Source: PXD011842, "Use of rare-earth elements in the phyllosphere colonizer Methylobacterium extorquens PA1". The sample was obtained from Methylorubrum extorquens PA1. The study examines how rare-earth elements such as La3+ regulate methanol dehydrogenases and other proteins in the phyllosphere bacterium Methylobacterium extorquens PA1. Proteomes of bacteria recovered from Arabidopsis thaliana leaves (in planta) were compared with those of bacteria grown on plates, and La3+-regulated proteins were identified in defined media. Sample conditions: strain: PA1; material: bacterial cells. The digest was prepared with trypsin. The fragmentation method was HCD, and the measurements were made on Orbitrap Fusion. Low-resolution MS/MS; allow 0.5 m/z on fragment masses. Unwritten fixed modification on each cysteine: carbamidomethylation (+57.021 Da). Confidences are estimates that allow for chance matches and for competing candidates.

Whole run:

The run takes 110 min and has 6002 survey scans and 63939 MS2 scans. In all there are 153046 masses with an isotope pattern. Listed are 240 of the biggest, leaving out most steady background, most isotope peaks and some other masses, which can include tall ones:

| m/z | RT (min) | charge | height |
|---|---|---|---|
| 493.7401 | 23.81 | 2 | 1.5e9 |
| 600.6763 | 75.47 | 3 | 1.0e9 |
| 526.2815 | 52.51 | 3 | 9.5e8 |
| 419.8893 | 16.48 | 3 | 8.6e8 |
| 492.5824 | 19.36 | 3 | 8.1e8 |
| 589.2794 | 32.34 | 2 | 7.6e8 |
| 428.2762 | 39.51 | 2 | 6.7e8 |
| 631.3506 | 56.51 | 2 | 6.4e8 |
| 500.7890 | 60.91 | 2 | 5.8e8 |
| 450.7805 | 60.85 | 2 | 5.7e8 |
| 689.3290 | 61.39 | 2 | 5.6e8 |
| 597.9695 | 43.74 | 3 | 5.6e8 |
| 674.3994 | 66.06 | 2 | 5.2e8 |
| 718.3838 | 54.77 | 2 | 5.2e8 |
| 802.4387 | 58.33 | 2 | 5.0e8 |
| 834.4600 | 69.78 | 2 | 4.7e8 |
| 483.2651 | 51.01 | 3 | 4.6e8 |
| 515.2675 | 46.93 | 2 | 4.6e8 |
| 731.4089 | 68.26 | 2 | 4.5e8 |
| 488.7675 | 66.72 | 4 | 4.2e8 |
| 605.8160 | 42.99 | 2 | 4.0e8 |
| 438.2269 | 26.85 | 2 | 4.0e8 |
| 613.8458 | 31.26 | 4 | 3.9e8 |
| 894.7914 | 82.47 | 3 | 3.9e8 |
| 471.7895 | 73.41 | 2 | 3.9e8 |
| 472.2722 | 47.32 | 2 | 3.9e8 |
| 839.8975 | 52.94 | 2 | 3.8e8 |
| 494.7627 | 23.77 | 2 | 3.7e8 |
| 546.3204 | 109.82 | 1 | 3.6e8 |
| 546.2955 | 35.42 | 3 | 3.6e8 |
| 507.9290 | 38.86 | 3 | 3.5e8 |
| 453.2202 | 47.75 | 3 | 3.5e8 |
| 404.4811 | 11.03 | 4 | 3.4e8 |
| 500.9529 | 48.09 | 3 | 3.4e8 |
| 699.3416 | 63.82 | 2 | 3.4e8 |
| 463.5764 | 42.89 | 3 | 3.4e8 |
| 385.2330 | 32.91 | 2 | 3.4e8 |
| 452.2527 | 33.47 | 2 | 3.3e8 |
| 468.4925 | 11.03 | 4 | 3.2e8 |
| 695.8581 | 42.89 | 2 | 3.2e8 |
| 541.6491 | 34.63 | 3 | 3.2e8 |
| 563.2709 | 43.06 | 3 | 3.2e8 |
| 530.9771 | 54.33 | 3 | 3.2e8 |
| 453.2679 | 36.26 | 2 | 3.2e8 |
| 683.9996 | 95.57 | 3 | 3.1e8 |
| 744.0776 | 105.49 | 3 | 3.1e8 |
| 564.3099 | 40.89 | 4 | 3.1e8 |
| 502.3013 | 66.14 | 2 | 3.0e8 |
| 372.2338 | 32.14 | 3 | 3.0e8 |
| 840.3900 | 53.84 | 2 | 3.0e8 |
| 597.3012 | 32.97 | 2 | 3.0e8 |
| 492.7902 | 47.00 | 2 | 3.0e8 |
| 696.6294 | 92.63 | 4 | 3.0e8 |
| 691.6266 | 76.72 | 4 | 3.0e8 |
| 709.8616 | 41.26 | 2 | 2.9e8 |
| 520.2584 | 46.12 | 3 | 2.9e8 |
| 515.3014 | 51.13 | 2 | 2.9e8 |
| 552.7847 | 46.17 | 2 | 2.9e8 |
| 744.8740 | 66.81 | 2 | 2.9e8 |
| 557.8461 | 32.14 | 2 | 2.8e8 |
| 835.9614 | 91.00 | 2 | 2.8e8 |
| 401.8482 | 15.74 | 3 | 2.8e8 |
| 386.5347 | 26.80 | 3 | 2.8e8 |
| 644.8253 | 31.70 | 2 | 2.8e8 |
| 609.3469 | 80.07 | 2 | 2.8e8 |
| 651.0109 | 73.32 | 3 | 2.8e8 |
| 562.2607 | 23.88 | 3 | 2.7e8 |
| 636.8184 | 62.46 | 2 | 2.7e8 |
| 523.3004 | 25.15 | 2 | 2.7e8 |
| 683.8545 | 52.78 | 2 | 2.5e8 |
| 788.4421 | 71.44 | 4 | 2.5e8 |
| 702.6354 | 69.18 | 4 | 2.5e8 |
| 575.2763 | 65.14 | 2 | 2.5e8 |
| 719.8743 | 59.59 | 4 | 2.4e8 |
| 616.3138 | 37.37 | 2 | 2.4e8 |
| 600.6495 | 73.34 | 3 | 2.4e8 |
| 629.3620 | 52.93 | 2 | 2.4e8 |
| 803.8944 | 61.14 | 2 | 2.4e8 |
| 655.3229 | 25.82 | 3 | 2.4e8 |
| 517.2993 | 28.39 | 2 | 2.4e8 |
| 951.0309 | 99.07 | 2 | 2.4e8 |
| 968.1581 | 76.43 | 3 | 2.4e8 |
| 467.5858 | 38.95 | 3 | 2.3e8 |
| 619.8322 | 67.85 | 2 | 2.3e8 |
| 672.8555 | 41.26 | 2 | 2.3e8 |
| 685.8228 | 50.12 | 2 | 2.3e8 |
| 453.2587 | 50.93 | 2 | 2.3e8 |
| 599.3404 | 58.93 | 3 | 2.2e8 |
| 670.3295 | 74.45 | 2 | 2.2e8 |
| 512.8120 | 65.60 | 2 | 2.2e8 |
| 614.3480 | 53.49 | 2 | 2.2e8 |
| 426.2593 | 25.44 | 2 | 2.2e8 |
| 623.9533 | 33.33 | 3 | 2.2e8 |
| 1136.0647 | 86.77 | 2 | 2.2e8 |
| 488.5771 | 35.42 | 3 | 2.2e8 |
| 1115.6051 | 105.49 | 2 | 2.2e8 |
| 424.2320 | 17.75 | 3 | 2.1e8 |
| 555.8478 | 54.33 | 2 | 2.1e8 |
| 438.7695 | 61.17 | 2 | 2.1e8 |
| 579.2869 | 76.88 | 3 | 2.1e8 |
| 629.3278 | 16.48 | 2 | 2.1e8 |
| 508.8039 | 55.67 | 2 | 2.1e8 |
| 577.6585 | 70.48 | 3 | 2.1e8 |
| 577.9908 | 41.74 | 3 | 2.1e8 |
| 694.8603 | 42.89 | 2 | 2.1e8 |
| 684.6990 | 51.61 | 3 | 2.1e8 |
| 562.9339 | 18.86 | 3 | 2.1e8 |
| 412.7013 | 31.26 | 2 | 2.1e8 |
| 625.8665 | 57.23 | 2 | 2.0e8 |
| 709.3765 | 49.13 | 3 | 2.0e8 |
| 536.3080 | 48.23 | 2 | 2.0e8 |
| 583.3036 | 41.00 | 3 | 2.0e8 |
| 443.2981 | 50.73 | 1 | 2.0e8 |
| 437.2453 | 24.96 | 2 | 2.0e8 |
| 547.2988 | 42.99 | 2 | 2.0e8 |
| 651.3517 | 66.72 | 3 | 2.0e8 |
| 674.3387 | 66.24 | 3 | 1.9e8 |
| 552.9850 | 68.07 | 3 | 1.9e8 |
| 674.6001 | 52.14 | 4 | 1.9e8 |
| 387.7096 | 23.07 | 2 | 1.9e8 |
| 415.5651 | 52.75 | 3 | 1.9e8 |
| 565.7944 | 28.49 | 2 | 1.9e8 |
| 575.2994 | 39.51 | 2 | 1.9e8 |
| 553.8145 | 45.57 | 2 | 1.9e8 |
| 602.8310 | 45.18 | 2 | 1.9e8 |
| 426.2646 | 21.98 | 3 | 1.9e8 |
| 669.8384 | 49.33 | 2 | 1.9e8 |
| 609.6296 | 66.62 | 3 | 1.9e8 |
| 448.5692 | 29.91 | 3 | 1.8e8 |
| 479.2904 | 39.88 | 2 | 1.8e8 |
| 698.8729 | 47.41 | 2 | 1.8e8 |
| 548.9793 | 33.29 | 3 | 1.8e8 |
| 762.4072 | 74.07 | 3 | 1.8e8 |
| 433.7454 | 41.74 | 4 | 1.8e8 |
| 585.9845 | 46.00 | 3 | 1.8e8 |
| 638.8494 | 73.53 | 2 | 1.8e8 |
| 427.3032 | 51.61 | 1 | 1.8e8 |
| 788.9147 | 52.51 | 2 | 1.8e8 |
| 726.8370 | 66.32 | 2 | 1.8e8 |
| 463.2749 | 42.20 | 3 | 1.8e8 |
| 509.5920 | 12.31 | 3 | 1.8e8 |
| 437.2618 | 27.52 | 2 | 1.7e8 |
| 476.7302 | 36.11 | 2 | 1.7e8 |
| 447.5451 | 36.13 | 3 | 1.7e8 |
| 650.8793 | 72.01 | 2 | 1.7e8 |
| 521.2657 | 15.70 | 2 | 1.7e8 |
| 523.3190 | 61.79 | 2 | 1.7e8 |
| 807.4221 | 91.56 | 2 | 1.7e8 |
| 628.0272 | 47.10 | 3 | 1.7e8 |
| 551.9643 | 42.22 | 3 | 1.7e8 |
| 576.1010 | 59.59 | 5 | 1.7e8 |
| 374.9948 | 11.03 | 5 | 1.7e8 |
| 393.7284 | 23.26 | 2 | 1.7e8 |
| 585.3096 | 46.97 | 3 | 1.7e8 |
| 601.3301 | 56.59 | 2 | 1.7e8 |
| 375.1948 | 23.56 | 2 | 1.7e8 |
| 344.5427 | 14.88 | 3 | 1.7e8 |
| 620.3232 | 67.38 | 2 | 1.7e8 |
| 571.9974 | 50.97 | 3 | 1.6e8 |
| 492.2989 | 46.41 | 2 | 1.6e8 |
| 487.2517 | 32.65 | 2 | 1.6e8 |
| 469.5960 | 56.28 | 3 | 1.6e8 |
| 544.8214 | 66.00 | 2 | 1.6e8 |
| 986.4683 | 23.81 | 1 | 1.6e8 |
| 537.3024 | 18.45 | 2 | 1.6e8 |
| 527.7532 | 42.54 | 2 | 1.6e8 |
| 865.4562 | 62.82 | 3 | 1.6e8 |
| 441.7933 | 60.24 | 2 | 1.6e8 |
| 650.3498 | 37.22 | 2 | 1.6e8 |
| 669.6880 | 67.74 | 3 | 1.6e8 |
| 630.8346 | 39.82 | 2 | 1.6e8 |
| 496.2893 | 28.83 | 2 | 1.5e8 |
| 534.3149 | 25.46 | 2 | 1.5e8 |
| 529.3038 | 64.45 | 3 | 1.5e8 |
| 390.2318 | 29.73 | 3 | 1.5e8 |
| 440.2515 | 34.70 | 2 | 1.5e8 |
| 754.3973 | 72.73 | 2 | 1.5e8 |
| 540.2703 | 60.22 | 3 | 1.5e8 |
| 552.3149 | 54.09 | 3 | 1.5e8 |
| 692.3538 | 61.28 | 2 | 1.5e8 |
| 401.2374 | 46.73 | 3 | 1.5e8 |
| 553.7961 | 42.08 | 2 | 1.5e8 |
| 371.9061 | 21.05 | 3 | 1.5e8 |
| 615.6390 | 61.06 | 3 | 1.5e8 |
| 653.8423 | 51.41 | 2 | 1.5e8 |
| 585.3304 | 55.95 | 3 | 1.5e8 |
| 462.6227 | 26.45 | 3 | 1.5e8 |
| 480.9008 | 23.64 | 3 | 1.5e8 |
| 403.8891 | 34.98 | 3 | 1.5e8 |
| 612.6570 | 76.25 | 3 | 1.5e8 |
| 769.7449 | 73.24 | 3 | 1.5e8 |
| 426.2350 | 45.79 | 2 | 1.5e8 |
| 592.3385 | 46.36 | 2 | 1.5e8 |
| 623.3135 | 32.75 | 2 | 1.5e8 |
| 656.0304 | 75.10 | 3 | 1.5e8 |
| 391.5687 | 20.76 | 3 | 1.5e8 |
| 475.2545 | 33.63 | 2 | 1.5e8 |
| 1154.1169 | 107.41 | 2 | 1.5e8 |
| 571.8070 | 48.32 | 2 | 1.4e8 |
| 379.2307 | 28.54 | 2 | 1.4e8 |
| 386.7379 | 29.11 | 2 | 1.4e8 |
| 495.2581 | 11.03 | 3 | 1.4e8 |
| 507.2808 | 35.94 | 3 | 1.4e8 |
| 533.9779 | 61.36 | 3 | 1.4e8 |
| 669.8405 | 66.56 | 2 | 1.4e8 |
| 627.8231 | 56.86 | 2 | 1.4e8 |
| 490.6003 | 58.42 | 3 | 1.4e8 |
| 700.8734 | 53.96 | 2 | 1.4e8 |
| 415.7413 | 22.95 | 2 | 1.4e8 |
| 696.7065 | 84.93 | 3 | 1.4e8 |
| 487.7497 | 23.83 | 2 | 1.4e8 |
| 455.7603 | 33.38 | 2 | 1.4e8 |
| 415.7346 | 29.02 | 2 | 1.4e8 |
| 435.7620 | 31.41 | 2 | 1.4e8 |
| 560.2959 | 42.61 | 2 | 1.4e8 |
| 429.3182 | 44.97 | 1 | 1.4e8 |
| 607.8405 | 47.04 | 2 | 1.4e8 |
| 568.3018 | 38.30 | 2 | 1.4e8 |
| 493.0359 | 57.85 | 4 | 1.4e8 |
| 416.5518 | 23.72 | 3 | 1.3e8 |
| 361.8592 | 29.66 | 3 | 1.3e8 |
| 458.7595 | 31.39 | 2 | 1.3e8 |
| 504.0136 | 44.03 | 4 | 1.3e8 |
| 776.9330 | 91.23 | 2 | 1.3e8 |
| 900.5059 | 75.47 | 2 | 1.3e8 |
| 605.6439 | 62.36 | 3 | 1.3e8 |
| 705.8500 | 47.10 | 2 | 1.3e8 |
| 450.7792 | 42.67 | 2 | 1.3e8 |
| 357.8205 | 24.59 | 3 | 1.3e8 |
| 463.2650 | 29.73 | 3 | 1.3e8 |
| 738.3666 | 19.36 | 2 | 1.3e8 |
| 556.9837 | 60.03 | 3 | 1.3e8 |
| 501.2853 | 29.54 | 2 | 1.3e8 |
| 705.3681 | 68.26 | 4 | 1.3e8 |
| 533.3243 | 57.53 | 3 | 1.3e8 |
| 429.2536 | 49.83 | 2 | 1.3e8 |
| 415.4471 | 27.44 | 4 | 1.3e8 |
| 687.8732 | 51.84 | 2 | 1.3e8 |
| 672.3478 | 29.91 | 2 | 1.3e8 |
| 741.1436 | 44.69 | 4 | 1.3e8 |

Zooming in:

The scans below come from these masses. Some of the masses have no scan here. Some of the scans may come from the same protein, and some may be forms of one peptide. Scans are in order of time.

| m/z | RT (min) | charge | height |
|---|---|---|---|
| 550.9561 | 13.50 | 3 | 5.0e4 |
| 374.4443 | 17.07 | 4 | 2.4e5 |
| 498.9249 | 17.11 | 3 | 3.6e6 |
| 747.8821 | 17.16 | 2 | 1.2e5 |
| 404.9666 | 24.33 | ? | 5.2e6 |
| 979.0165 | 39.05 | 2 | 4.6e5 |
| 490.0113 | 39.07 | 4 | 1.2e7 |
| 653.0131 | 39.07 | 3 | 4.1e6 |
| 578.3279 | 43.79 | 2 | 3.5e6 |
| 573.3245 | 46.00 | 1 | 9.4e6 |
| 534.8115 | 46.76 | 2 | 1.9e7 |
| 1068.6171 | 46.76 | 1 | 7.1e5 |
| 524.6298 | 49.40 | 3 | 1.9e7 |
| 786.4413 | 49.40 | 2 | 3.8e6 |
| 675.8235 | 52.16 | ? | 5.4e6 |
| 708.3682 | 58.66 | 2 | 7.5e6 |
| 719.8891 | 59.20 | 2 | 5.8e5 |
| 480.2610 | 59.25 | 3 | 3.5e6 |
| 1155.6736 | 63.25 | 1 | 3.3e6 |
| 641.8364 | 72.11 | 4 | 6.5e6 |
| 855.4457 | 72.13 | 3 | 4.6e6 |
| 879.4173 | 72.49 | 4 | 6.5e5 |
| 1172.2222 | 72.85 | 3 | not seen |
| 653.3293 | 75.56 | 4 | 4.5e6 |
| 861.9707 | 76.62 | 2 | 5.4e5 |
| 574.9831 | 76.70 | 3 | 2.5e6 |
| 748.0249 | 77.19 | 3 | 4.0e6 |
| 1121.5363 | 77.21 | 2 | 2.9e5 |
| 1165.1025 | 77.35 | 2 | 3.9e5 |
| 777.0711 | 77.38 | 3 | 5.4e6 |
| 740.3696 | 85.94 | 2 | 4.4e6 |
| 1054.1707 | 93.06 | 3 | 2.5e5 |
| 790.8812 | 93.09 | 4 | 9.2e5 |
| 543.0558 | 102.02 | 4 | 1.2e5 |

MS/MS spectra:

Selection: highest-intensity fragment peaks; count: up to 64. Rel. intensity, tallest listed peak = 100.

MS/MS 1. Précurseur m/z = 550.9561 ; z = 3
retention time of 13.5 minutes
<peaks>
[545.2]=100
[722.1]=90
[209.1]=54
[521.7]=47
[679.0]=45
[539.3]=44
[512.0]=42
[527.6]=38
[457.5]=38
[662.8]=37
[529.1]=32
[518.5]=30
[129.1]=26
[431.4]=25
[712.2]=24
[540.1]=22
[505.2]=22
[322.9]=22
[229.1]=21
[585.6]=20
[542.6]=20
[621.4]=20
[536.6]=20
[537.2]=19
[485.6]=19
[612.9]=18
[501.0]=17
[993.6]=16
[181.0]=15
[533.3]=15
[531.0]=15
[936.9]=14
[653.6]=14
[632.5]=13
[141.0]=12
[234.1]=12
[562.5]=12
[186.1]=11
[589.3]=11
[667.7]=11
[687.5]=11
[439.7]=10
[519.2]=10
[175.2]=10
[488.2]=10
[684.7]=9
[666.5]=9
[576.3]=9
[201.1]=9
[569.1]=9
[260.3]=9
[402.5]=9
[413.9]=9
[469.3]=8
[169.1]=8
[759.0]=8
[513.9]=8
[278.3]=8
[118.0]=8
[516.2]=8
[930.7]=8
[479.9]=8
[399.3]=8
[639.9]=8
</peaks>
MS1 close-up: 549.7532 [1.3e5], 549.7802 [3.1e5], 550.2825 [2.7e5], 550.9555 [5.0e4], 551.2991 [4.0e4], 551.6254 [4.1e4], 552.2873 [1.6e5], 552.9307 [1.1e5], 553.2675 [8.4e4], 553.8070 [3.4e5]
What each peak is: 175.2 y1 +R, 431.4 y4 +GAK, 529.1 y10(2+), 585.6 y11(2+) +L, 722.1 y14(2+) +SDA, 527.6 y15(3+) +H, 209.1 b2 +AH, 488.2 b10-H2O(2+), 181.0 a2, 545.2 p-H2O(3+)
Proposed peptides:
- AHSDALGPDEVKGAKR [probable, 90%]

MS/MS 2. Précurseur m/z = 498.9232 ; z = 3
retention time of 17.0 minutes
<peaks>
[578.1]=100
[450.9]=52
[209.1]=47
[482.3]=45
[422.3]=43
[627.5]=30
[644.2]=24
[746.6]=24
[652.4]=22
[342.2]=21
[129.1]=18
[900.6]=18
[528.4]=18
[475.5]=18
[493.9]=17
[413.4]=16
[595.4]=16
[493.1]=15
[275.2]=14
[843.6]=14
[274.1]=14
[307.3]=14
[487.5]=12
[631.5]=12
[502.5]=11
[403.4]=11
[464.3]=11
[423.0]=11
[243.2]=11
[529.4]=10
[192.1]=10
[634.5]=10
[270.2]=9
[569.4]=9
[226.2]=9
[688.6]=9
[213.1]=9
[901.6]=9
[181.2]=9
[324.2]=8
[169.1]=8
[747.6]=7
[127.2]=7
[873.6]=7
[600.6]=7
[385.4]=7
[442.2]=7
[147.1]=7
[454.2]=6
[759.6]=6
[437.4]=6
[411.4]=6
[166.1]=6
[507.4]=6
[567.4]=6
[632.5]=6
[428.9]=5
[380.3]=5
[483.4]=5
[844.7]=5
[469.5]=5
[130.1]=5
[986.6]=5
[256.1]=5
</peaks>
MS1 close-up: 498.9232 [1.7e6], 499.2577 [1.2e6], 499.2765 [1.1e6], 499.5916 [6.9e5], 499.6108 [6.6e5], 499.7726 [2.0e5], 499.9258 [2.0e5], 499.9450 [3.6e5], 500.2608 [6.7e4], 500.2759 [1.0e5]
Against scan 1, this peptide measures about 156.10 Da lighter. Shared peaks include that scan's b2. Shifted by that mass, divided by the ion's charge: scan 1's y4 to 275.2 (y3 here), y10(2+) to 450.9 (y9(2+) here), y11(2+) to 507.4 (y10(2+) here), y14(2+) to 644.2 (y13(2+) here), y15(3+) to 475.5 (y14(3+) here).
What each peak is: 147.1 y1 +K, 275.2 y3 +GA, 403.4 y4 +K, 502.5 y5 +V, 631.5 y6 +E, 746.6 y7 +D, 843.6 y8 +P, 422.3 y8(2+), 900.6 y9 +G, 450.9 y9(2+), 507.4 y10(2+) +L, 600.6 y12(2+) +DA, 644.2 y13(2+) +S, 475.5 y14(3+) +H, 209.1 b2 +AH, 411.4 b4 +SD, 482.3 b5 +A, 595.4 b6 +L, 652.4 b7 +G, 385.4 y4-H2O, 413.4 y8-H2O(2+), 464.3 b5-H2O, 181.2 a2, 567.4 a6, 493.1 p-H2O(3+), 483.4 b5 13C, 632.5 y6 13C, 747.6 y7 13C, 844.7 y8 13C, 901.6 y9 13C
Proposed peptides:
- AHSDALGPDEVKGAK [confident, 99%]

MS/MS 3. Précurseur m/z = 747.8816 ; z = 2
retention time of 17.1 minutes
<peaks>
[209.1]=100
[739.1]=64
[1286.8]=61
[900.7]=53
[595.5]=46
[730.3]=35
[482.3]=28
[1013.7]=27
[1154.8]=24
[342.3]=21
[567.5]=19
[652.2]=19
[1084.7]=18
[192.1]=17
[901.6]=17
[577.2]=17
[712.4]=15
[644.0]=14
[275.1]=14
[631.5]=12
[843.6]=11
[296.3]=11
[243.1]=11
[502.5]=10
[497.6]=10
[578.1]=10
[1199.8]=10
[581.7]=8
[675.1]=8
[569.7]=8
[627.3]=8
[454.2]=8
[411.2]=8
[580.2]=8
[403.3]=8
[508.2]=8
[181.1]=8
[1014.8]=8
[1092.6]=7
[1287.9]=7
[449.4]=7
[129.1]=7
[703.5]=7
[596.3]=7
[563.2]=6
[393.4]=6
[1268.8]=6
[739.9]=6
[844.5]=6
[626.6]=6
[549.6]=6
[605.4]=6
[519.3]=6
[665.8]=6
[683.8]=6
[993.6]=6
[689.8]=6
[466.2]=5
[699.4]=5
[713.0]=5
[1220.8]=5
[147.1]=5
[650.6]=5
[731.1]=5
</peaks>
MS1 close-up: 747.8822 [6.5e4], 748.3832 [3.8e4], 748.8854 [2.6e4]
Same neutral mass as scan 2, at another charge and at about the same time. Recurring here: that scan's b5, b6, y4, y5, y6, y8, y9 and y13(2+).
What each peak is: 403.3 y4, 502.5 y5 +V, 631.5 y6 +E, 843.6 y8 +PD, 900.7 y9 +G, 1013.7 y10 +L, 1084.7 y11 +A, 1199.8 y12 +D, 1286.8 y13 +S, 644.0 y13(2+), 712.4 y14(2+) +H, 209.1 b2 +AH, 296.3 b3 +S, 411.2 b4 +D, 482.3 b5 +A, 595.5 b6 +L, 993.6 b10, 1092.6 b11 +V, 1220.8 b12 +K, 675.1 b14(2+) +GA, 1268.8 y13-H2O, 703.5 y14-H2O(2+), 577.2 b6-H2O, 181.1 a2, 454.2 a5, 567.5 a6, 739.1 p-H2O(2+), 596.3 b6 13C, 844.5 y8 13C, 901.6 y9 13C, 1014.8 y10 13C, 1287.9 y13 13C
Proposed peptides:
- AHSDALGPDEVKGAK [confident, 99%]

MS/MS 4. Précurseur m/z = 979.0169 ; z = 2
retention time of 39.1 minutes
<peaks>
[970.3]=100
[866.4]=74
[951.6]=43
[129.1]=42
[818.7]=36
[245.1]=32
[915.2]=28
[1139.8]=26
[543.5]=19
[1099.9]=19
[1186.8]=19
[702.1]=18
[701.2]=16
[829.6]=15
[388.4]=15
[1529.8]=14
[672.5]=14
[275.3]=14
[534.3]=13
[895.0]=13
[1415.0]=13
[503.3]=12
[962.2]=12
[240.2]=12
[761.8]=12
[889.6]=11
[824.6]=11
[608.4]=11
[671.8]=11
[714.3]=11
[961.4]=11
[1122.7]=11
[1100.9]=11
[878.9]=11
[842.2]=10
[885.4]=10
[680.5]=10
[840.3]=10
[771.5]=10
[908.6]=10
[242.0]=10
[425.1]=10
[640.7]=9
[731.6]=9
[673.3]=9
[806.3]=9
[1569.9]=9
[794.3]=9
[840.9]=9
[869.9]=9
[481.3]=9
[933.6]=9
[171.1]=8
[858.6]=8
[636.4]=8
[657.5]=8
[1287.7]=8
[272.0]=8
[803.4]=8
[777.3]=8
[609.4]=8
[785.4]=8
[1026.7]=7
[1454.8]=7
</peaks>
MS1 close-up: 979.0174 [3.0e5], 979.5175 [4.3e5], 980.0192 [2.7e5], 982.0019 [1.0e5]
What each peak is: 275.3 y2 +KK, 388.4 y3 +I, 503.3 y4 +D, 731.6 y6 +LD, 818.7 y7 +S, 1099.9 y10 +PAI, 1186.8 y11 +S, 1415.0 y14 +GGN, 1529.8 y15 +D, 829.6 y16(2+) +K, 171.1 b2 +VA, 543.5 b5 +EKD, 657.5 b7 +GG, 771.5 b8 +N, 858.6 b9 +S, 1026.7 b11 +PA, 1139.8 b12 +I, 1454.8 b15 +SLD, 1569.9 b16 +D, 785.4 b16(2+), 842.2 b17(2+) +I, 129.1 y1-H2O, 1122.7 b12-NH3, 970.3 p-H2O(2+), 1100.9 y10 13C
Proposed peptides:
- VAEKDGGNSPAISLDDIKK [confident, 99%]

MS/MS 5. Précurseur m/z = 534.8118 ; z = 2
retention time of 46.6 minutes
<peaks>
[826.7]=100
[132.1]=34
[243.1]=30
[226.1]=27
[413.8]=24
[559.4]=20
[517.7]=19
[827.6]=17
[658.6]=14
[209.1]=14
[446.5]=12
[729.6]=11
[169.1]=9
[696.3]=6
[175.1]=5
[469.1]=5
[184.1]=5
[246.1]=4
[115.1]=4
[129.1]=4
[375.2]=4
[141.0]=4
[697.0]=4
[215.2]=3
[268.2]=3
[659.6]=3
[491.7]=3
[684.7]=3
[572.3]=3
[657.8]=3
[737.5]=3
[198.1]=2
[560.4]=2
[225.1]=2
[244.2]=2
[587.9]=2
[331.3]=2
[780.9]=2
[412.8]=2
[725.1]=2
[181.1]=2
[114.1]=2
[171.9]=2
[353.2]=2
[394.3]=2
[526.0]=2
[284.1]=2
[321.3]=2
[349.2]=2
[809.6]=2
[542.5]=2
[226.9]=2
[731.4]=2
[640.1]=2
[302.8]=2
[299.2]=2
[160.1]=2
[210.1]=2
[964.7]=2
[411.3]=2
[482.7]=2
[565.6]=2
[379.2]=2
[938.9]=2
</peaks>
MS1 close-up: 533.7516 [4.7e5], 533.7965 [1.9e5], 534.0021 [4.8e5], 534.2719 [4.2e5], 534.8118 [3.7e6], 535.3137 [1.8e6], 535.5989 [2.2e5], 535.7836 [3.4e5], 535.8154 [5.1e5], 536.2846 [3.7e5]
What each peak is: 175.1 y1 +R, 375.2 y3 +LS, 446.5 y4 +A, 559.4 y5 +L, 658.6 y6 +V, 729.6 y7 +A, 826.7 y8 +P, 413.8 y8(2+), 243.1 b2 +NQ, 225.1 b2-H2O, 226.1 b2-NH3, 215.2 a2, 560.4 y5 13C, 659.6 y6 13C, 827.6 y8 13C
Proposed peptides:
- NQPAVLALSR [confident, 99%]

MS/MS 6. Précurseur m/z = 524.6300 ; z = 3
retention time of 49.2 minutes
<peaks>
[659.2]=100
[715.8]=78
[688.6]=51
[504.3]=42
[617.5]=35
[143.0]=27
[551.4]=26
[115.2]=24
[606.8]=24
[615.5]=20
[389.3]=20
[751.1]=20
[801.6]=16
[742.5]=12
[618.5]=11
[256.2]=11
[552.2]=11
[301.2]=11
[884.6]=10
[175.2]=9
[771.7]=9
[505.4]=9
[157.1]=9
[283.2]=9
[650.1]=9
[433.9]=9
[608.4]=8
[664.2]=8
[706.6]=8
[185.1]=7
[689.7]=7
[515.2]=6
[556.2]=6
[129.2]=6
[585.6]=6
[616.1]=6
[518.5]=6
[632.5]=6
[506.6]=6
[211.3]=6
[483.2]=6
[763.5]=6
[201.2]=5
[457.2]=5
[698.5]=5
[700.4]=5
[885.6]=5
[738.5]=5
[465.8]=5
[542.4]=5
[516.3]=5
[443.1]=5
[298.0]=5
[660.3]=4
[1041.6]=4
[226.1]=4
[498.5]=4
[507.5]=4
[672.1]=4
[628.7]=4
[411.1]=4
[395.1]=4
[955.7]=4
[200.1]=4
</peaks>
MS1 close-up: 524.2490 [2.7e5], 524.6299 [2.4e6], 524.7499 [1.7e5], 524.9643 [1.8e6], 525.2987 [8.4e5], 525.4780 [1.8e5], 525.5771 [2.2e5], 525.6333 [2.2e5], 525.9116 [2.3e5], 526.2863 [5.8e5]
What each peak is: 175.2 y1 +R, 389.3 y3 +TI, 504.3 y4 +D, 617.5 y5 +I, 688.6 y6 +A, 801.6 y7 +L, 551.4 y10(2+) +GDK, 615.5 y11(2+) +Q, 659.2 y12(2+) +S, 715.8 y13(2+) +L, 751.1 y14(2+) +A, 143.0 b2 +AA, 256.2 b3 +L, 884.6 b9, 955.7 b10 +A, 157.1 y1-H2O, 650.1 y12-H2O(2+), 115.2 a2, 433.9 b9-H2O(2+) or y12-H2O(3+), 505.4 y4 13C, 618.5 y5 13C, 689.7 y6 13C, 885.6 b9 13C
Proposed peptides:
- AALSQGDKLAIDTIR [confident, 99%]

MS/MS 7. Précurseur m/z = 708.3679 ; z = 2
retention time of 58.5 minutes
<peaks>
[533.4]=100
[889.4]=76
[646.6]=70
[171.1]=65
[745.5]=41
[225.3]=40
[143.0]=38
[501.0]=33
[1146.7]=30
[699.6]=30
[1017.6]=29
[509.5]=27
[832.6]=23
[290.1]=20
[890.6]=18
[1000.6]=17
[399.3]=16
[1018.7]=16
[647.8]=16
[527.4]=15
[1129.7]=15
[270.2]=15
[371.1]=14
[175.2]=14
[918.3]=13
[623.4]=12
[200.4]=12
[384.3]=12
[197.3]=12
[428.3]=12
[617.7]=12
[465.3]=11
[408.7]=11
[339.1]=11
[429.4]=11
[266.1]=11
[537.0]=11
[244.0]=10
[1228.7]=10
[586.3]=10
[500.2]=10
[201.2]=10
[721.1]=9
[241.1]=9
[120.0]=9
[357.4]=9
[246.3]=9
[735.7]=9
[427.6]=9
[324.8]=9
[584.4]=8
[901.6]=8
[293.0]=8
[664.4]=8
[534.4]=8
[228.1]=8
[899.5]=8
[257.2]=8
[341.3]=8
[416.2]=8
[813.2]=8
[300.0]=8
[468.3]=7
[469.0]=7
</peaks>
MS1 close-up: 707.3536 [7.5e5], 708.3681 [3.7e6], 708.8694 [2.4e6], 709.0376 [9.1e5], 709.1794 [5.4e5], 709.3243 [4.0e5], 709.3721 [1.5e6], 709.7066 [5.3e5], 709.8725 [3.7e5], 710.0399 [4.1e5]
What each peak is: 175.2 y1 +R, 290.1 y2 +D, 533.4 y4 +GW, 646.6 y5 +I, 745.5 y6 +V, 832.6 y7 +S, 889.4 y8 +G, 1017.6 y9 +Q, 1146.7 y10 +E, 623.4 y11(2+) +V, 171.1 b2 +VA, 270.2 b3 +V, 399.3 b4 +E, 527.4 b5 +Q, 584.4 b6 +G, 1000.6 y9-NH3, 1129.7 y10-NH3, 1228.7 y11-NH3, 143.0 a2, 509.5 b5-H2O or y9(2+), 699.6 p-H2O(2+), 534.4 y4 13C, 647.8 y5 13C, 890.6 y8 13C, 1018.7 y9 13C
Proposed peptides:
- VAVEQGSVIGWDR [confident, 99%]

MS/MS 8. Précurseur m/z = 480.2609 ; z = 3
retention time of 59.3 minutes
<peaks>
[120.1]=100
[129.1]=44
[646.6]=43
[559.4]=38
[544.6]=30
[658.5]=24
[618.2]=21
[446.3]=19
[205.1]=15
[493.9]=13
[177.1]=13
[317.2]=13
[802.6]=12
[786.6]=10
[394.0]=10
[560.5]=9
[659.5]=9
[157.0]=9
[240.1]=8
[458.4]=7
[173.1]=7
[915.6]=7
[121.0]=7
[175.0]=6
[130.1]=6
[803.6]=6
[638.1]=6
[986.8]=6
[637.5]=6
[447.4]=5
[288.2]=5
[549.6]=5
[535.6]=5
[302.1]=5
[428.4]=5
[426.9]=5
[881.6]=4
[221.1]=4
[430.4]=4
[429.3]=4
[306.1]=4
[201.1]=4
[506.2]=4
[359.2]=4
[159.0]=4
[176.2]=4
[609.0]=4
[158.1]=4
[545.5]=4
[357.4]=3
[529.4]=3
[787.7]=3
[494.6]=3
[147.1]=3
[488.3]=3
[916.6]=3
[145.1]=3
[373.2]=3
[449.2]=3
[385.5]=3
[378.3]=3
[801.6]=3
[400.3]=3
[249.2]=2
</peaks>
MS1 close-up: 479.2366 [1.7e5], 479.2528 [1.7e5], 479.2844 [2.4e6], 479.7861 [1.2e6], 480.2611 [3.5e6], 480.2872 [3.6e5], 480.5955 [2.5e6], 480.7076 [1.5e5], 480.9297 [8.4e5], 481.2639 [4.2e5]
What each peak is: 317.2 y3 +AAR, 446.3 y4 +E, 559.4 y5 +I, 658.5 y6 +V, 786.6 y7 +K, 394.0 y7(2+), 915.6 y8 +E, 458.4 y8(2+), 493.9 y9(2+) +A, 544.6 y10(2+) +T, 618.2 y11(2+) +F, 646.6 y12(2+) +G, 205.1 b2 +FG, 157.0 y1-H2O, 177.1 a2, 120.1 imm F, 447.4 y4 13C, 560.5 y5 13C, 659.5 y6 13C, 787.7 y7 13C, 916.6 y8 13C
Proposed peptides:
- FGFTAEKVIEAAR [confident, 99%]

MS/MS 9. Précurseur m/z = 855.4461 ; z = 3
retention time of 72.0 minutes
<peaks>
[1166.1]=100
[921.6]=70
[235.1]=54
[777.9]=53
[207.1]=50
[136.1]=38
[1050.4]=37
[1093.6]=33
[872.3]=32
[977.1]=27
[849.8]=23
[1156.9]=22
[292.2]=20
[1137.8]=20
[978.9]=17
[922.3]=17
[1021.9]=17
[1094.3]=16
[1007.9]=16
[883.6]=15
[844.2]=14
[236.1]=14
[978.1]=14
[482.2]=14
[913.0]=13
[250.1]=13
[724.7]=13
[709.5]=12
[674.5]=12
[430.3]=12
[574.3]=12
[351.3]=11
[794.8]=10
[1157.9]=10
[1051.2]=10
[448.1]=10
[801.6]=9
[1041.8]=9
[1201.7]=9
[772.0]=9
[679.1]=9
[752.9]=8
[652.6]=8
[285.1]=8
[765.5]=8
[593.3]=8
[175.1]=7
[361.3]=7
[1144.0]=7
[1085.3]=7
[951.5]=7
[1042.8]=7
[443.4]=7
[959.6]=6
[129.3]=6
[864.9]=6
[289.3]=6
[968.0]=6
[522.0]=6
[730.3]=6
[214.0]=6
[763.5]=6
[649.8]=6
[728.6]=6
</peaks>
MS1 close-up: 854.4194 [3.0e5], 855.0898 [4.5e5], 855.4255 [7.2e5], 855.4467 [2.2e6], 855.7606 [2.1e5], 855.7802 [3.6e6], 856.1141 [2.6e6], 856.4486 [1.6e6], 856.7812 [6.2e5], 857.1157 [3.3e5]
What each peak is: 430.3 y4, 883.6 y8, 1041.8 y10 +SA, 709.5 y14(2+), 872.3 y17(2+) +GMH, 921.6 y18(2+) +V, 652.6 y19(3+) +I, 1021.9 y20(2+) +S, 1050.4 y21(2+) +G, 1093.6 y22(2+) +S, 1166.1 y24(2+) +GS, 235.1 b2 +YA, 292.2 b3 +G, 574.3 b12(2+), 129.3 y1-H2O, 649.8 y13-H2O(2+), 361.3 b4-H2O, 448.1 b5-H2O, 207.1 a2, 777.9 y15(2+) or y24(3+), 849.8 p-H2O(3+), 136.1 imm Y, 1042.8 y10 13C
Proposed peptides:
- YAGSSGSIVGMHTFGASAPIKDLLGK [confident, 99%]

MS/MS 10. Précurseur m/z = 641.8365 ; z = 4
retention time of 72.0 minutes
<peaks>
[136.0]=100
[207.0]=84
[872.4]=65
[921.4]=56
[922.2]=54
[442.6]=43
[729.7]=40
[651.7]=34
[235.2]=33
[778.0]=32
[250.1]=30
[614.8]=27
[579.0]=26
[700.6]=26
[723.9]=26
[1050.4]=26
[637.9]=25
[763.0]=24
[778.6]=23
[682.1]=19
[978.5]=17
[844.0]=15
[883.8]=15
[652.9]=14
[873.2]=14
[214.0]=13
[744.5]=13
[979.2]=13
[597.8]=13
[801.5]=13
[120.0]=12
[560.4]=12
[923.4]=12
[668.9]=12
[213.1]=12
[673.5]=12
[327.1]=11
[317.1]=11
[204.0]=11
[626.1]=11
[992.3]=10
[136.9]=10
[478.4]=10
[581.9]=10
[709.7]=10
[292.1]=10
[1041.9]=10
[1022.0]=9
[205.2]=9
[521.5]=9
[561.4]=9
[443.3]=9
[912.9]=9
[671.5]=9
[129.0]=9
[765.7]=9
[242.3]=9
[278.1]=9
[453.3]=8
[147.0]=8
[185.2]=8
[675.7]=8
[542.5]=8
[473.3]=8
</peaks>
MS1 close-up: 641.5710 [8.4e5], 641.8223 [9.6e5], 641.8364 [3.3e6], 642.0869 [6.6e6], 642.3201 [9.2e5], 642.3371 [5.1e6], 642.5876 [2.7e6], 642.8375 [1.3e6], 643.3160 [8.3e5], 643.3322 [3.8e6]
Same neutral mass as scan 9, in a different charge state and at about the same time. Shared peaks include that scan's b2, b3, y14(2+), y17(2+), y18(2+), y20(2+) and y21(2+).
What each peak is: 147.0 y1 +K, 204.0 y2 +G, 317.1 y3 +L, 673.5 y6 +KDL, 442.6 y8(2+) +PI, 521.5 y10(2+) +SA, 709.7 y14(2+), 473.3 y14(3+), 778.0 y15(2+) +H, 872.4 y17(2+) +GM, 581.9 y17(3+), 921.4 y18(2+) +V, 614.8 y18(3+), 978.5 y19(2+) +I, 1022.0 y20(2+) +S, 1050.4 y21(2+) +G, 729.7 y22(3+) +S, 235.2 b2 +YA, 292.1 b3 +G, 129.0 y1-H2O, 207.0 a2, 700.6 y21(3+) or y14-H2O(2+), 120.0 imm F, 136.0 imm Y
Proposed peptides:
- YAGSSGSIVGMHTFGASAPIKDLLGK [confident, 99%]

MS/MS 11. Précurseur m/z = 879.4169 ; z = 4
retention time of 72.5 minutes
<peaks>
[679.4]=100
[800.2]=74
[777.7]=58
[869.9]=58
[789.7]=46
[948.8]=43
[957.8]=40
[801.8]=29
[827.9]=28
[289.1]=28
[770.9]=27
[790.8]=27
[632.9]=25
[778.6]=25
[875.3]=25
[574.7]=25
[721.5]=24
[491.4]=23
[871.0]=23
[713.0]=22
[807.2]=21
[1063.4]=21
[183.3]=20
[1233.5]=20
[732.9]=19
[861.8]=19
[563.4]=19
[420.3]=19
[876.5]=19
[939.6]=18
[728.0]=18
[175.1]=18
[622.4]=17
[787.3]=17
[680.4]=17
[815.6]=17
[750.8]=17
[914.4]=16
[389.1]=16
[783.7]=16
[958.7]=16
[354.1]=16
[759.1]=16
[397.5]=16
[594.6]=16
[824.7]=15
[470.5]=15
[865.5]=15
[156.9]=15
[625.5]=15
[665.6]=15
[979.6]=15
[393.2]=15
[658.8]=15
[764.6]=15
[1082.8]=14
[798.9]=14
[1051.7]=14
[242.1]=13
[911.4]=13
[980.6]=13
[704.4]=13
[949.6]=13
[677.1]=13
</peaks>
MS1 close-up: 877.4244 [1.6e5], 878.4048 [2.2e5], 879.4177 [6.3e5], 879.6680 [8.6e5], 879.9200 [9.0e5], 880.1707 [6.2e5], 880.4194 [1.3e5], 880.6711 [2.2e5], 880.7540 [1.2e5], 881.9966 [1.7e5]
What each peak is: 175.1 y1 +R, 289.1 y3 +GG, 420.3 y4 +M, 491.4 y5 +A, 622.4 y6 +M, 679.4 y7 +G, 865.5 y9 +SV, 979.6 y10 +N, 801.8 y17(2+), 393.2 b4, 713.0 b13(2+), 777.7 b14(2+) +E, 827.9 b15(2+) +T, 957.8 b18(2+) +TTG, 728.0 b21(3+) +PLG, 789.7 b23(3+) +QG, 1233.5 b24(2+) +V, 948.8 b18-H2O(2+), 875.3 p-H2O(4+), 680.4 y7 13C
Proposed peptides:
- TPGHPEYHFTTGVETTTGPLGQGVANSVGMAMGGR [confident, 99%]

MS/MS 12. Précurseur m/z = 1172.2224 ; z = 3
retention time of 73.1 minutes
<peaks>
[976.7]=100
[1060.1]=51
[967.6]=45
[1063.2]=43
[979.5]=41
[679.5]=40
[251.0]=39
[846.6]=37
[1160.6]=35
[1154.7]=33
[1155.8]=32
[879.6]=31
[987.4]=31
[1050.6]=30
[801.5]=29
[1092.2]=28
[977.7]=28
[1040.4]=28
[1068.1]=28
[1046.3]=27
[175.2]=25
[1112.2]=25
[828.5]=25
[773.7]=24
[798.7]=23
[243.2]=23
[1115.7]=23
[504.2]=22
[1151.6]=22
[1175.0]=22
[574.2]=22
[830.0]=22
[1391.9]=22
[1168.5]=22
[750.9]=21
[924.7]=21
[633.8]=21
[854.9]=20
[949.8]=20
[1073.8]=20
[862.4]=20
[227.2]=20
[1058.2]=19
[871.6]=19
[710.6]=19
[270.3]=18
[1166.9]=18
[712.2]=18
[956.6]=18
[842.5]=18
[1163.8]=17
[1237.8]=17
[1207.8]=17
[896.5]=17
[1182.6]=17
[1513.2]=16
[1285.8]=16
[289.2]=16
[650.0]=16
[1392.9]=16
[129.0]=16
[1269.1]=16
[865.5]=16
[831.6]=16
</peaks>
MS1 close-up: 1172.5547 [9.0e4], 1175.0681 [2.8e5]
The same neutral mass as scan 11, in a different charge state. Recurring here: scan 11's y1, y3, y7, y9, y10 and y17(2+).
What each peak is: 175.2 y1 +R, 289.2 y3 +GG, 679.5 y7, 865.5 y9 +SV, 979.5 y10 +N, 1050.6 y11 +A, 1391.9 y15, 801.5 y17(2+) +PL, 830.0 y18(2+) +G, 1046.3 y22(2+), 1269.1 b25(2+), 871.6 y19-H2O(2+), 1175.0 y25(2+) or b23-H2O(2+), 1513.2 b30(2+) or y30(2+), 1392.9 y15 13C
Proposed peptides:
- TPGHPEYHFTTGVETTTGPLGQGVANSVGMAMGGR [probable, 90%]

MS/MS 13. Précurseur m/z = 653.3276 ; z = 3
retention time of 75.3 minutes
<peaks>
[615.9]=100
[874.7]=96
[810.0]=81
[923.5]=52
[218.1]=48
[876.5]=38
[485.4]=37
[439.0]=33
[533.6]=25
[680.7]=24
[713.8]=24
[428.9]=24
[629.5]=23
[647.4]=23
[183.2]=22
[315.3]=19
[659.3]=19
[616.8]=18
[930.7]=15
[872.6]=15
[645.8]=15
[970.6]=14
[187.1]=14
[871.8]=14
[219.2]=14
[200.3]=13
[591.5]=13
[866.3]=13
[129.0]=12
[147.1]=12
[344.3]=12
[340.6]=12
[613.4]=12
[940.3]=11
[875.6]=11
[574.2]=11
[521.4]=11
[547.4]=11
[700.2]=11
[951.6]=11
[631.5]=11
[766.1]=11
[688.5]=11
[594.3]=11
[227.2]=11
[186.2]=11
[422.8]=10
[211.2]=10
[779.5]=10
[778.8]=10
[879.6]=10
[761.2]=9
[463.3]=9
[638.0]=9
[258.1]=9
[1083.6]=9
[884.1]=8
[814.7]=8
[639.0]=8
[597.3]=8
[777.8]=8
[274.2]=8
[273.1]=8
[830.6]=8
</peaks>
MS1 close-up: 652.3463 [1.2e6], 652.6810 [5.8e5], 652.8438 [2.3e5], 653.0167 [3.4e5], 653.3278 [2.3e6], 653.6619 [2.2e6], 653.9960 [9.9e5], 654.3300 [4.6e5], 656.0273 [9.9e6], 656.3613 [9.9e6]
What each peak is: 218.1 y2 +AK, 680.7 y6, 779.5 y7 +V, 876.5 y8 +P, 439.0 y8(2+), 688.5 y12(2+), 810.0 y14(2+) +GW, 874.7 y15(2+) +E, 615.9 y16(3+) +P, 211.2 b2 +LP, 485.4 b8(2+), 713.8 b12(2+), 200.3 y2-H2O, 315.3 y3-H2O
Proposed peptides:
- LPEGWDRDIPVFEADAK [confident, 99%]

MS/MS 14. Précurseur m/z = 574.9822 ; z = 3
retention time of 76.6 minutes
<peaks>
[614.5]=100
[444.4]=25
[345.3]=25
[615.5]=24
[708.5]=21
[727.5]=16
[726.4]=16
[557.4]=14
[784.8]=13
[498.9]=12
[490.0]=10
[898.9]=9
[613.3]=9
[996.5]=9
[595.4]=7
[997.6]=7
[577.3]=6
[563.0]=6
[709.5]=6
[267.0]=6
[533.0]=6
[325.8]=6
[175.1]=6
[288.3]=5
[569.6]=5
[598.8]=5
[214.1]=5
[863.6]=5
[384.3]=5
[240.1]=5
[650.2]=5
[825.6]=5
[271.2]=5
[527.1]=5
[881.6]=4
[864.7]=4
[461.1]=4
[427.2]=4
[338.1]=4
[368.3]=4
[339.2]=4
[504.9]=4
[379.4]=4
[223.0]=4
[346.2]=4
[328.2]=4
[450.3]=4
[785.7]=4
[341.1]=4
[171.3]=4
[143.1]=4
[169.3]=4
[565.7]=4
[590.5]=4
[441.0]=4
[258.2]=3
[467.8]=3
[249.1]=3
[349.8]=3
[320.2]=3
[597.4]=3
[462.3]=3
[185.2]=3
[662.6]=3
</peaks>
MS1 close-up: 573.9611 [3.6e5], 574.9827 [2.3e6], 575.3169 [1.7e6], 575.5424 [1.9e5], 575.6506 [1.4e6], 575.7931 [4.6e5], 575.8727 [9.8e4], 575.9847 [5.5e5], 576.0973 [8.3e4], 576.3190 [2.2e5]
What each peak is: 288.3 y2 +LR, 345.3 y3 +G, 444.4 y4 +V, 557.4 y5 +L, 614.5 y6 +G, 727.5 y7 +L, 613.3 b6, 726.4 b7 +I, 825.6 b8 +V, 996.5 b10 +NG, 498.9 b10(2+), 597.4 y6-NH3, 320.2 b3-H2O, 708.5 b7-H2O, 490.0 b10-H2O(2+), 615.5 y6 13C
Proposed peptides:
- EHAMGSIVNGLGLVGLR [confident, 99%]

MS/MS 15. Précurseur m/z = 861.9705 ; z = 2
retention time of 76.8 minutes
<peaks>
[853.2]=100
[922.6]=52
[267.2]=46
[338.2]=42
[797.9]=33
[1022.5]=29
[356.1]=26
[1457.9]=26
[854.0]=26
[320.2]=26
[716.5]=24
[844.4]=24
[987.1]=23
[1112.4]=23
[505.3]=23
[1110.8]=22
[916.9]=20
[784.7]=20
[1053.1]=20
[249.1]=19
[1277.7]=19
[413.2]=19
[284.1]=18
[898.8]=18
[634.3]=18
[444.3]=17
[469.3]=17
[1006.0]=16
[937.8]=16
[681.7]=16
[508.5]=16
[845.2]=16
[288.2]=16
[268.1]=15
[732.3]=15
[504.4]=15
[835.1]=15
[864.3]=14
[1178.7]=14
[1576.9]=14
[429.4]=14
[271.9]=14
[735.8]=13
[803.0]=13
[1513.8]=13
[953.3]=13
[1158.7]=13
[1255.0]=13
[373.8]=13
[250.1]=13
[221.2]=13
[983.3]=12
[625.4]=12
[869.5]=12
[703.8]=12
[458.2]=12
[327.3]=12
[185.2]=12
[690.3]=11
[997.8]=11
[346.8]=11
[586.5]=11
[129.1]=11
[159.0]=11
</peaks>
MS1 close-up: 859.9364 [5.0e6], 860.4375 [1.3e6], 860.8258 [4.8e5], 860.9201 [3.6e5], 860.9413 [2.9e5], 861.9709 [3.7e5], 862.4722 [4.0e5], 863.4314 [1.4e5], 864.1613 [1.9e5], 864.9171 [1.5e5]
What each peak is: 288.2 y2 +LR, 444.3 y4 +VG, 784.7 y8, 898.8 y9 +N, 997.8 y10 +V, 1110.8 y11 +I, 1255.0 y13 +GS, 797.9 y16(2+) +HAM, 267.2 b2 +EH, 338.2 b3 +A, 469.3 b4 +M, 327.3 y3-H2O, 1576.9 y16-NH3, 320.2 b3-H2O, 922.6 b9-NH3, 853.2 p-H2O(2+)
Proposed peptides:
- EHAMGSIVNGLGLVGLR [confident, 99%]

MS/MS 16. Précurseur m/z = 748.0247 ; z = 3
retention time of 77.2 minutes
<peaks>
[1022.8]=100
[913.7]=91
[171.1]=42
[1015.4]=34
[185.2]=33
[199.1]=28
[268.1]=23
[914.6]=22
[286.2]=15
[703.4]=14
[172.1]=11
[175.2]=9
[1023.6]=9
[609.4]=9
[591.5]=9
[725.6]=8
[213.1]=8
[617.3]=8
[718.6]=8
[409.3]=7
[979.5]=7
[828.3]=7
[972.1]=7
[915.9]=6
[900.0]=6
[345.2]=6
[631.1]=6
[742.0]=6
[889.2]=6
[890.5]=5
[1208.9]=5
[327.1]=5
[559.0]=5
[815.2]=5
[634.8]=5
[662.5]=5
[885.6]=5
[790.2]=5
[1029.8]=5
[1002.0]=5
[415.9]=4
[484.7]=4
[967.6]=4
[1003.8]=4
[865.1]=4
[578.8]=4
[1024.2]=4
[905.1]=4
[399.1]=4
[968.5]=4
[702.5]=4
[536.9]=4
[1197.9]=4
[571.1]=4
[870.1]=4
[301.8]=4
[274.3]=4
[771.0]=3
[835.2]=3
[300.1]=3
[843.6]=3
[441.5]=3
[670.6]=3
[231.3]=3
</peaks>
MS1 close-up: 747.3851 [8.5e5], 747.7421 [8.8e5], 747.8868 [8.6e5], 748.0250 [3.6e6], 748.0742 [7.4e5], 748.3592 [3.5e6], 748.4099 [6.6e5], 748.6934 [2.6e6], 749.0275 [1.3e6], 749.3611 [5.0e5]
What each peak is: 175.2 y1 +R, 409.3 y3 +AY, 865.1 y13(2+), 913.7 y14(2+) +P, 609.4 y14(3+), 1022.8 y16(2+) +SM, 199.1 b2 +VV, 286.2 b3 +S, 268.1 b3-H2O, 171.1 a2
Proposed peptides:
- VVSMPSWELFERQDEAYR [confident, 99%]

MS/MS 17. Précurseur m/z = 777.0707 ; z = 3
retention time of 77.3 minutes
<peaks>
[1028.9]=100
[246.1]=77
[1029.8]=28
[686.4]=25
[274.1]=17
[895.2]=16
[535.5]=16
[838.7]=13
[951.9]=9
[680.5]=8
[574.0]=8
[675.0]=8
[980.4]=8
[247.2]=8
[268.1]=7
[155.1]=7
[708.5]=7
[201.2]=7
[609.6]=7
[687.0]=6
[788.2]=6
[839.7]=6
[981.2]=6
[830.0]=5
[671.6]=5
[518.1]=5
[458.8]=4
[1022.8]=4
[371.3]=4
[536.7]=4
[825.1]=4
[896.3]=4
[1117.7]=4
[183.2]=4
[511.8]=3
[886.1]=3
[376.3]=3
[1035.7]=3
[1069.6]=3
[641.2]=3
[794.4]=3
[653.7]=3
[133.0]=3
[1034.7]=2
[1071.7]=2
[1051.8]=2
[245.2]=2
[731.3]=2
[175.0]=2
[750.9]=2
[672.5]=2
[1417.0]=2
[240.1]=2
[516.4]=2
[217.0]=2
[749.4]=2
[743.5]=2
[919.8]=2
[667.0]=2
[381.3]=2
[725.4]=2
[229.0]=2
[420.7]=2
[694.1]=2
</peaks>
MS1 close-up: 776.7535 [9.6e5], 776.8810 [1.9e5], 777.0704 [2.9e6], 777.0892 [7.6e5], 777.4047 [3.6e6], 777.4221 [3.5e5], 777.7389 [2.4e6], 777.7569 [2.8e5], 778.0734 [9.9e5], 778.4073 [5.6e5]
What each peak is: 609.6 y5, 708.5 y6 +V, 1022.8 y9 +ANE, 653.7 y12(2+) +PAD, 788.2 y14(2+) +LR, 838.7 y15(2+) +T, 895.2 y16(2+) +L, 951.9 y17(2+) +L, 980.4 y18(2+) +G, 1028.9 y19(2+) +P, 686.4 y19(3+), 274.1 b2 +CI, 371.3 b3 +P, 680.5 y19-H2O(3+), 246.1 a2
Proposed peptides:
- CIPGLLTLRPADANEVAEAYR [confident, 99%]

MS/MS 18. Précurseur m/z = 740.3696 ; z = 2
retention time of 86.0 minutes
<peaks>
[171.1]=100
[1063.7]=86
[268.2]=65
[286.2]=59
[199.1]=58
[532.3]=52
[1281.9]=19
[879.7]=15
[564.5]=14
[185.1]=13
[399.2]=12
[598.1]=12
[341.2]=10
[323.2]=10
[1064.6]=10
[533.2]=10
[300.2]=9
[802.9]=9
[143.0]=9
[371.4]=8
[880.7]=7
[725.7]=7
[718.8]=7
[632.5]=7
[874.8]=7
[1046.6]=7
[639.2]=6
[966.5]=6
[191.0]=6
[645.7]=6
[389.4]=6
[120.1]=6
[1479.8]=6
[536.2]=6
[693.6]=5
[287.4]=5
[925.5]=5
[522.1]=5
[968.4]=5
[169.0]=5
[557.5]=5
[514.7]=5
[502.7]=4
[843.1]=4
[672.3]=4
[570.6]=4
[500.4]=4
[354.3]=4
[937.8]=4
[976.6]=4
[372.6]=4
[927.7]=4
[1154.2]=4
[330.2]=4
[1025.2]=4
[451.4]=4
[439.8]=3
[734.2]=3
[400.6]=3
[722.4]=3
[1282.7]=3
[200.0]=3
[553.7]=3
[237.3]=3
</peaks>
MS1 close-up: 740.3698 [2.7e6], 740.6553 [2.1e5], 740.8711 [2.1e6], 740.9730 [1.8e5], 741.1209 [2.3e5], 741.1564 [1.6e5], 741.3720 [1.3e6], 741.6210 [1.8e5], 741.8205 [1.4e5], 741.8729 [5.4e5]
Relative to scan 16, the neutral mass is about 762.33 Da lighter. Shared peaks include scan 16's b2 and b3. Moved by the same mass, divided by the ion's charge: scan 16's y14(2+) to 532.3 (y8(2+) here).
What each peak is: 451.4 y3 +FER, 564.5 y4 +L, 693.6 y5 +E, 879.7 y6 +W, 966.5 y7 +S, 1063.7 y8 +P, 532.3 y8(2+), 598.1 y9(2+) +M, 1281.9 y10 +S, 199.1 b2 +VV, 286.2 b3 +S, 1046.6 y8-NH3, 268.2 b3-H2O, 399.2 b4-H2O, 171.1 a2, 389.4 a4, 120.1 imm F, 880.7 y6 13C, 1064.6 y8 13C, 1282.7 y10 13C
Proposed peptides:
- VVSMPSWELFER [confident, 99%]

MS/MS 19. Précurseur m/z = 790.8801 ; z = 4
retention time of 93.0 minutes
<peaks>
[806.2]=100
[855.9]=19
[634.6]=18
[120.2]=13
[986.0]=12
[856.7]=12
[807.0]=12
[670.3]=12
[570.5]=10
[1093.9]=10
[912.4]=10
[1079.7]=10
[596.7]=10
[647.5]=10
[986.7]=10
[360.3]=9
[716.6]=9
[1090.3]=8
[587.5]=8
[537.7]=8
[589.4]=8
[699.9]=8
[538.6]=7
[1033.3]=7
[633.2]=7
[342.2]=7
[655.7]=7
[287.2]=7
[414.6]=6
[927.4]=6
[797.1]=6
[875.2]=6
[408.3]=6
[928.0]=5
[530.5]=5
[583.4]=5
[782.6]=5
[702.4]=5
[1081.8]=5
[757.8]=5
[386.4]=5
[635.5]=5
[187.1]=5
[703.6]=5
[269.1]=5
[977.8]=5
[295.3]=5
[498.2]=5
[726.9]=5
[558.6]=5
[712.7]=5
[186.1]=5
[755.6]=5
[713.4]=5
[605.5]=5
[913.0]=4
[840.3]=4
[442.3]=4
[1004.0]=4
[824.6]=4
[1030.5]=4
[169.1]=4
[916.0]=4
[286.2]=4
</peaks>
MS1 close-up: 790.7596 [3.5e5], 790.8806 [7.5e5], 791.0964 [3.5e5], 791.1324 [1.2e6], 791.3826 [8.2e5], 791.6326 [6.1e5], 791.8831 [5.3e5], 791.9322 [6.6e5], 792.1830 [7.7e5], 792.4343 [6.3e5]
What each peak is: 360.3 y3 +GKR, 530.5 y5 +GI, 716.6 y7 +AD, 1079.7 y10 +DTF, 806.2 y15(2+), 855.9 y16(2+) +V, 912.4 y17(2+) +L, 1093.9 y20(2+) +SEF, 634.6 b5, 596.7 b10(2+), 824.6 b14(2+), 587.5 b10-H2O(2+), 1090.3 b19-H2O(2+), 120.2 imm F, 635.5 b5 13C
Proposed peptides:
- RAYGWPEDSEFLVPDGVYDTFADGIGKR [probable, 90%]

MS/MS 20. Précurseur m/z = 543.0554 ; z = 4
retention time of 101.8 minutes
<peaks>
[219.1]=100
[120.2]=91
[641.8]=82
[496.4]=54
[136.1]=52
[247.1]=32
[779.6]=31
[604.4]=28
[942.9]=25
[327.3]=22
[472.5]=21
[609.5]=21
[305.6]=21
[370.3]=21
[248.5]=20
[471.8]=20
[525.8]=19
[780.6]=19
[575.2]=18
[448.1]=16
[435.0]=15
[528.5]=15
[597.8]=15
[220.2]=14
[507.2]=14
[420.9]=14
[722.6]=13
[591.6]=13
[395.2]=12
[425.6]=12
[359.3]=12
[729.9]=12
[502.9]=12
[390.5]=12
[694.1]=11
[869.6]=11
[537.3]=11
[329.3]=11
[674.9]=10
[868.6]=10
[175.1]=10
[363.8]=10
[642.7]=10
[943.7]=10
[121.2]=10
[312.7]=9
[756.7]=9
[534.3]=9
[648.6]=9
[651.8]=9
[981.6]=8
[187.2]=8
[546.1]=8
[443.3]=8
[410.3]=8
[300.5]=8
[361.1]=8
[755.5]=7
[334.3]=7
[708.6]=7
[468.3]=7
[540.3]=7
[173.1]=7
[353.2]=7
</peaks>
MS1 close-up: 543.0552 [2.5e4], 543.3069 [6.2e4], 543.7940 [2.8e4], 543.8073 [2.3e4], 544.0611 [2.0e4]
What each peak is: 175.1 y1 +R, 359.3 y3 +LA, 496.4 y4 +H, 609.5 y5 +L, 305.6 y5(2+), 722.6 y6 +L, 779.6 y7 +G, 942.9 y8 +Y, 528.5 y9(2+) +L, 694.1 y12(2+) +SML, 641.8 y18(3+), 247.1 b2 +FV, 591.6 y5-H2O, 219.1 a2, 755.5 a8, 390.5 y7(2+) or y10(3+), 575.2 b6 or y16(3+), 120.2 imm F, 136.1 imm Y, 780.6 y7 13C, 943.7 y8 13C
Proposed peptides:
- FVLSAGHASMLLYGLLHLAR [confident, 99%]

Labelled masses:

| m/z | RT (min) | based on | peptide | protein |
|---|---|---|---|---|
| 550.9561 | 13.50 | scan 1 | AHSDALGPDEVKGAKR | Transketolase (B7KTA9) |
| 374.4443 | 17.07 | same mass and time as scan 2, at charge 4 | AHSDALGPDEVKGAK | Transketolase (B7KTA9) |
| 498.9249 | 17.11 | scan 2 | AHSDALGPDEVKGAK | Transketolase (B7KTA9) |
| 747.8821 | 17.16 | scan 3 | AHSDALGPDEVKGAK | Transketolase (B7KTA9) |
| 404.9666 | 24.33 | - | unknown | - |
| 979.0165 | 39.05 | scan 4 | VAEKDGGNSPAISLDDIKK | Transketolase (B7KTA9) |
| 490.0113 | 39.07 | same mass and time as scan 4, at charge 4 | VAEKDGGNSPAISLDDIKK | Transketolase (B7KTA9) |
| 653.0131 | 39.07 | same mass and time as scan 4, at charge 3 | VAEKDGGNSPAISLDDIKK | Transketolase (B7KTA9) |
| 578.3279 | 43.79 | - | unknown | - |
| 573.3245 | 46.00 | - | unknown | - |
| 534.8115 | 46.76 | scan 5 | NQPAVLALSR | Transketolase (B7KTA9) |
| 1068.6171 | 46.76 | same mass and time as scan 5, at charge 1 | NQPAVLALSR | Transketolase (B7KTA9) |
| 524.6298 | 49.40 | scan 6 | AALSQGDKLAIDTIR | Transketolase (B7KTA9) |
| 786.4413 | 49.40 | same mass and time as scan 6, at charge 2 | AALSQGDKLAIDTIR | Transketolase (B7KTA9) |
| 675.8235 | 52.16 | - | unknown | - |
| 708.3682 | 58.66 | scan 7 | VAVEQGSVIGWDR | Transketolase (B7KTA9) |
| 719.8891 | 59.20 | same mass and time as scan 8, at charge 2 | FGFTAEKVIEAAR | Transketolase (B7KTA9) |
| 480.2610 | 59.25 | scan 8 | FGFTAEKVIEAAR | Transketolase (B7KTA9) |
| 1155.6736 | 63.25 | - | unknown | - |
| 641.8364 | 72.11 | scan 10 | YAGSSGSIVGMHTFGASAPIKDLLGK | Transketolase (B7KTA9) |
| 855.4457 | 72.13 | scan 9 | YAGSSGSIVGMHTFGASAPIKDLLGK | Transketolase (B7KTA9) |
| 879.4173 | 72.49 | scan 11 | TPGHPEYHFTTGVETTTGPLGQGVANSVGMAMGGR | Transketolase (B7KTA9) |
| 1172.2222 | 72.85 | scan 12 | TPGHPEYHFTTGVETTTGPLGQGVANSVGMAMGGR | Transketolase (B7KTA9) |
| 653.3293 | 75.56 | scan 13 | LPEGWDRDIPVFEADAK | Transketolase (B7KTA9) |
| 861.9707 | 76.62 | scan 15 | EHAMGSIVNGLGLVGLR | Transketolase (B7KTA9) |
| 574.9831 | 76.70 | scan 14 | EHAMGSIVNGLGLVGLR | Transketolase (B7KTA9) |
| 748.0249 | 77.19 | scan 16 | VVSMPSWELFERQDEAYR | Transketolase (B7KTA9) |
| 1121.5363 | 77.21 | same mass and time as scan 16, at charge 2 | VVSMPSWELFERQDEAYR | Transketolase (B7KTA9) |
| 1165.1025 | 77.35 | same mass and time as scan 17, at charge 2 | CIPGLLTLRPADANEVAEAYR | Transketolase (B7KTA9) |
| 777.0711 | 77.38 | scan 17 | CIPGLLTLRPADANEVAEAYR | Transketolase (B7KTA9) |
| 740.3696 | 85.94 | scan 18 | VVSMPSWELFER | Transketolase (B7KTA9) |
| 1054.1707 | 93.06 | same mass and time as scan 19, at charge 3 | RAYGWPEDSEFLVPDGVYDTFADGIGKR | Transketolase (B7KTA9) |
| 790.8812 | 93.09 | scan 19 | RAYGWPEDSEFLVPDGVYDTFADGIGKR | Transketolase (B7KTA9) |
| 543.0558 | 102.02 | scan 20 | FVLSAGHASMLLYGLLHLAR | Transketolase (B7KTA9) |

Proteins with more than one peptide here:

- Scans 1, 2, 3, 4, 5, 6, 7, 8, 9, 10, 11, 12, 13, 14, 15, 16, 17, 18, 19 and 20: 16 peptides of Transketolase (Mchl_4964, B7KTA9, Methylorubrum extorquens). These scans cover residues 10-24, 72-110, 118-152, 281-323, 357-373, 434-450, 506-526, 533-542, 603-620 and 632-683 of its 691 residues.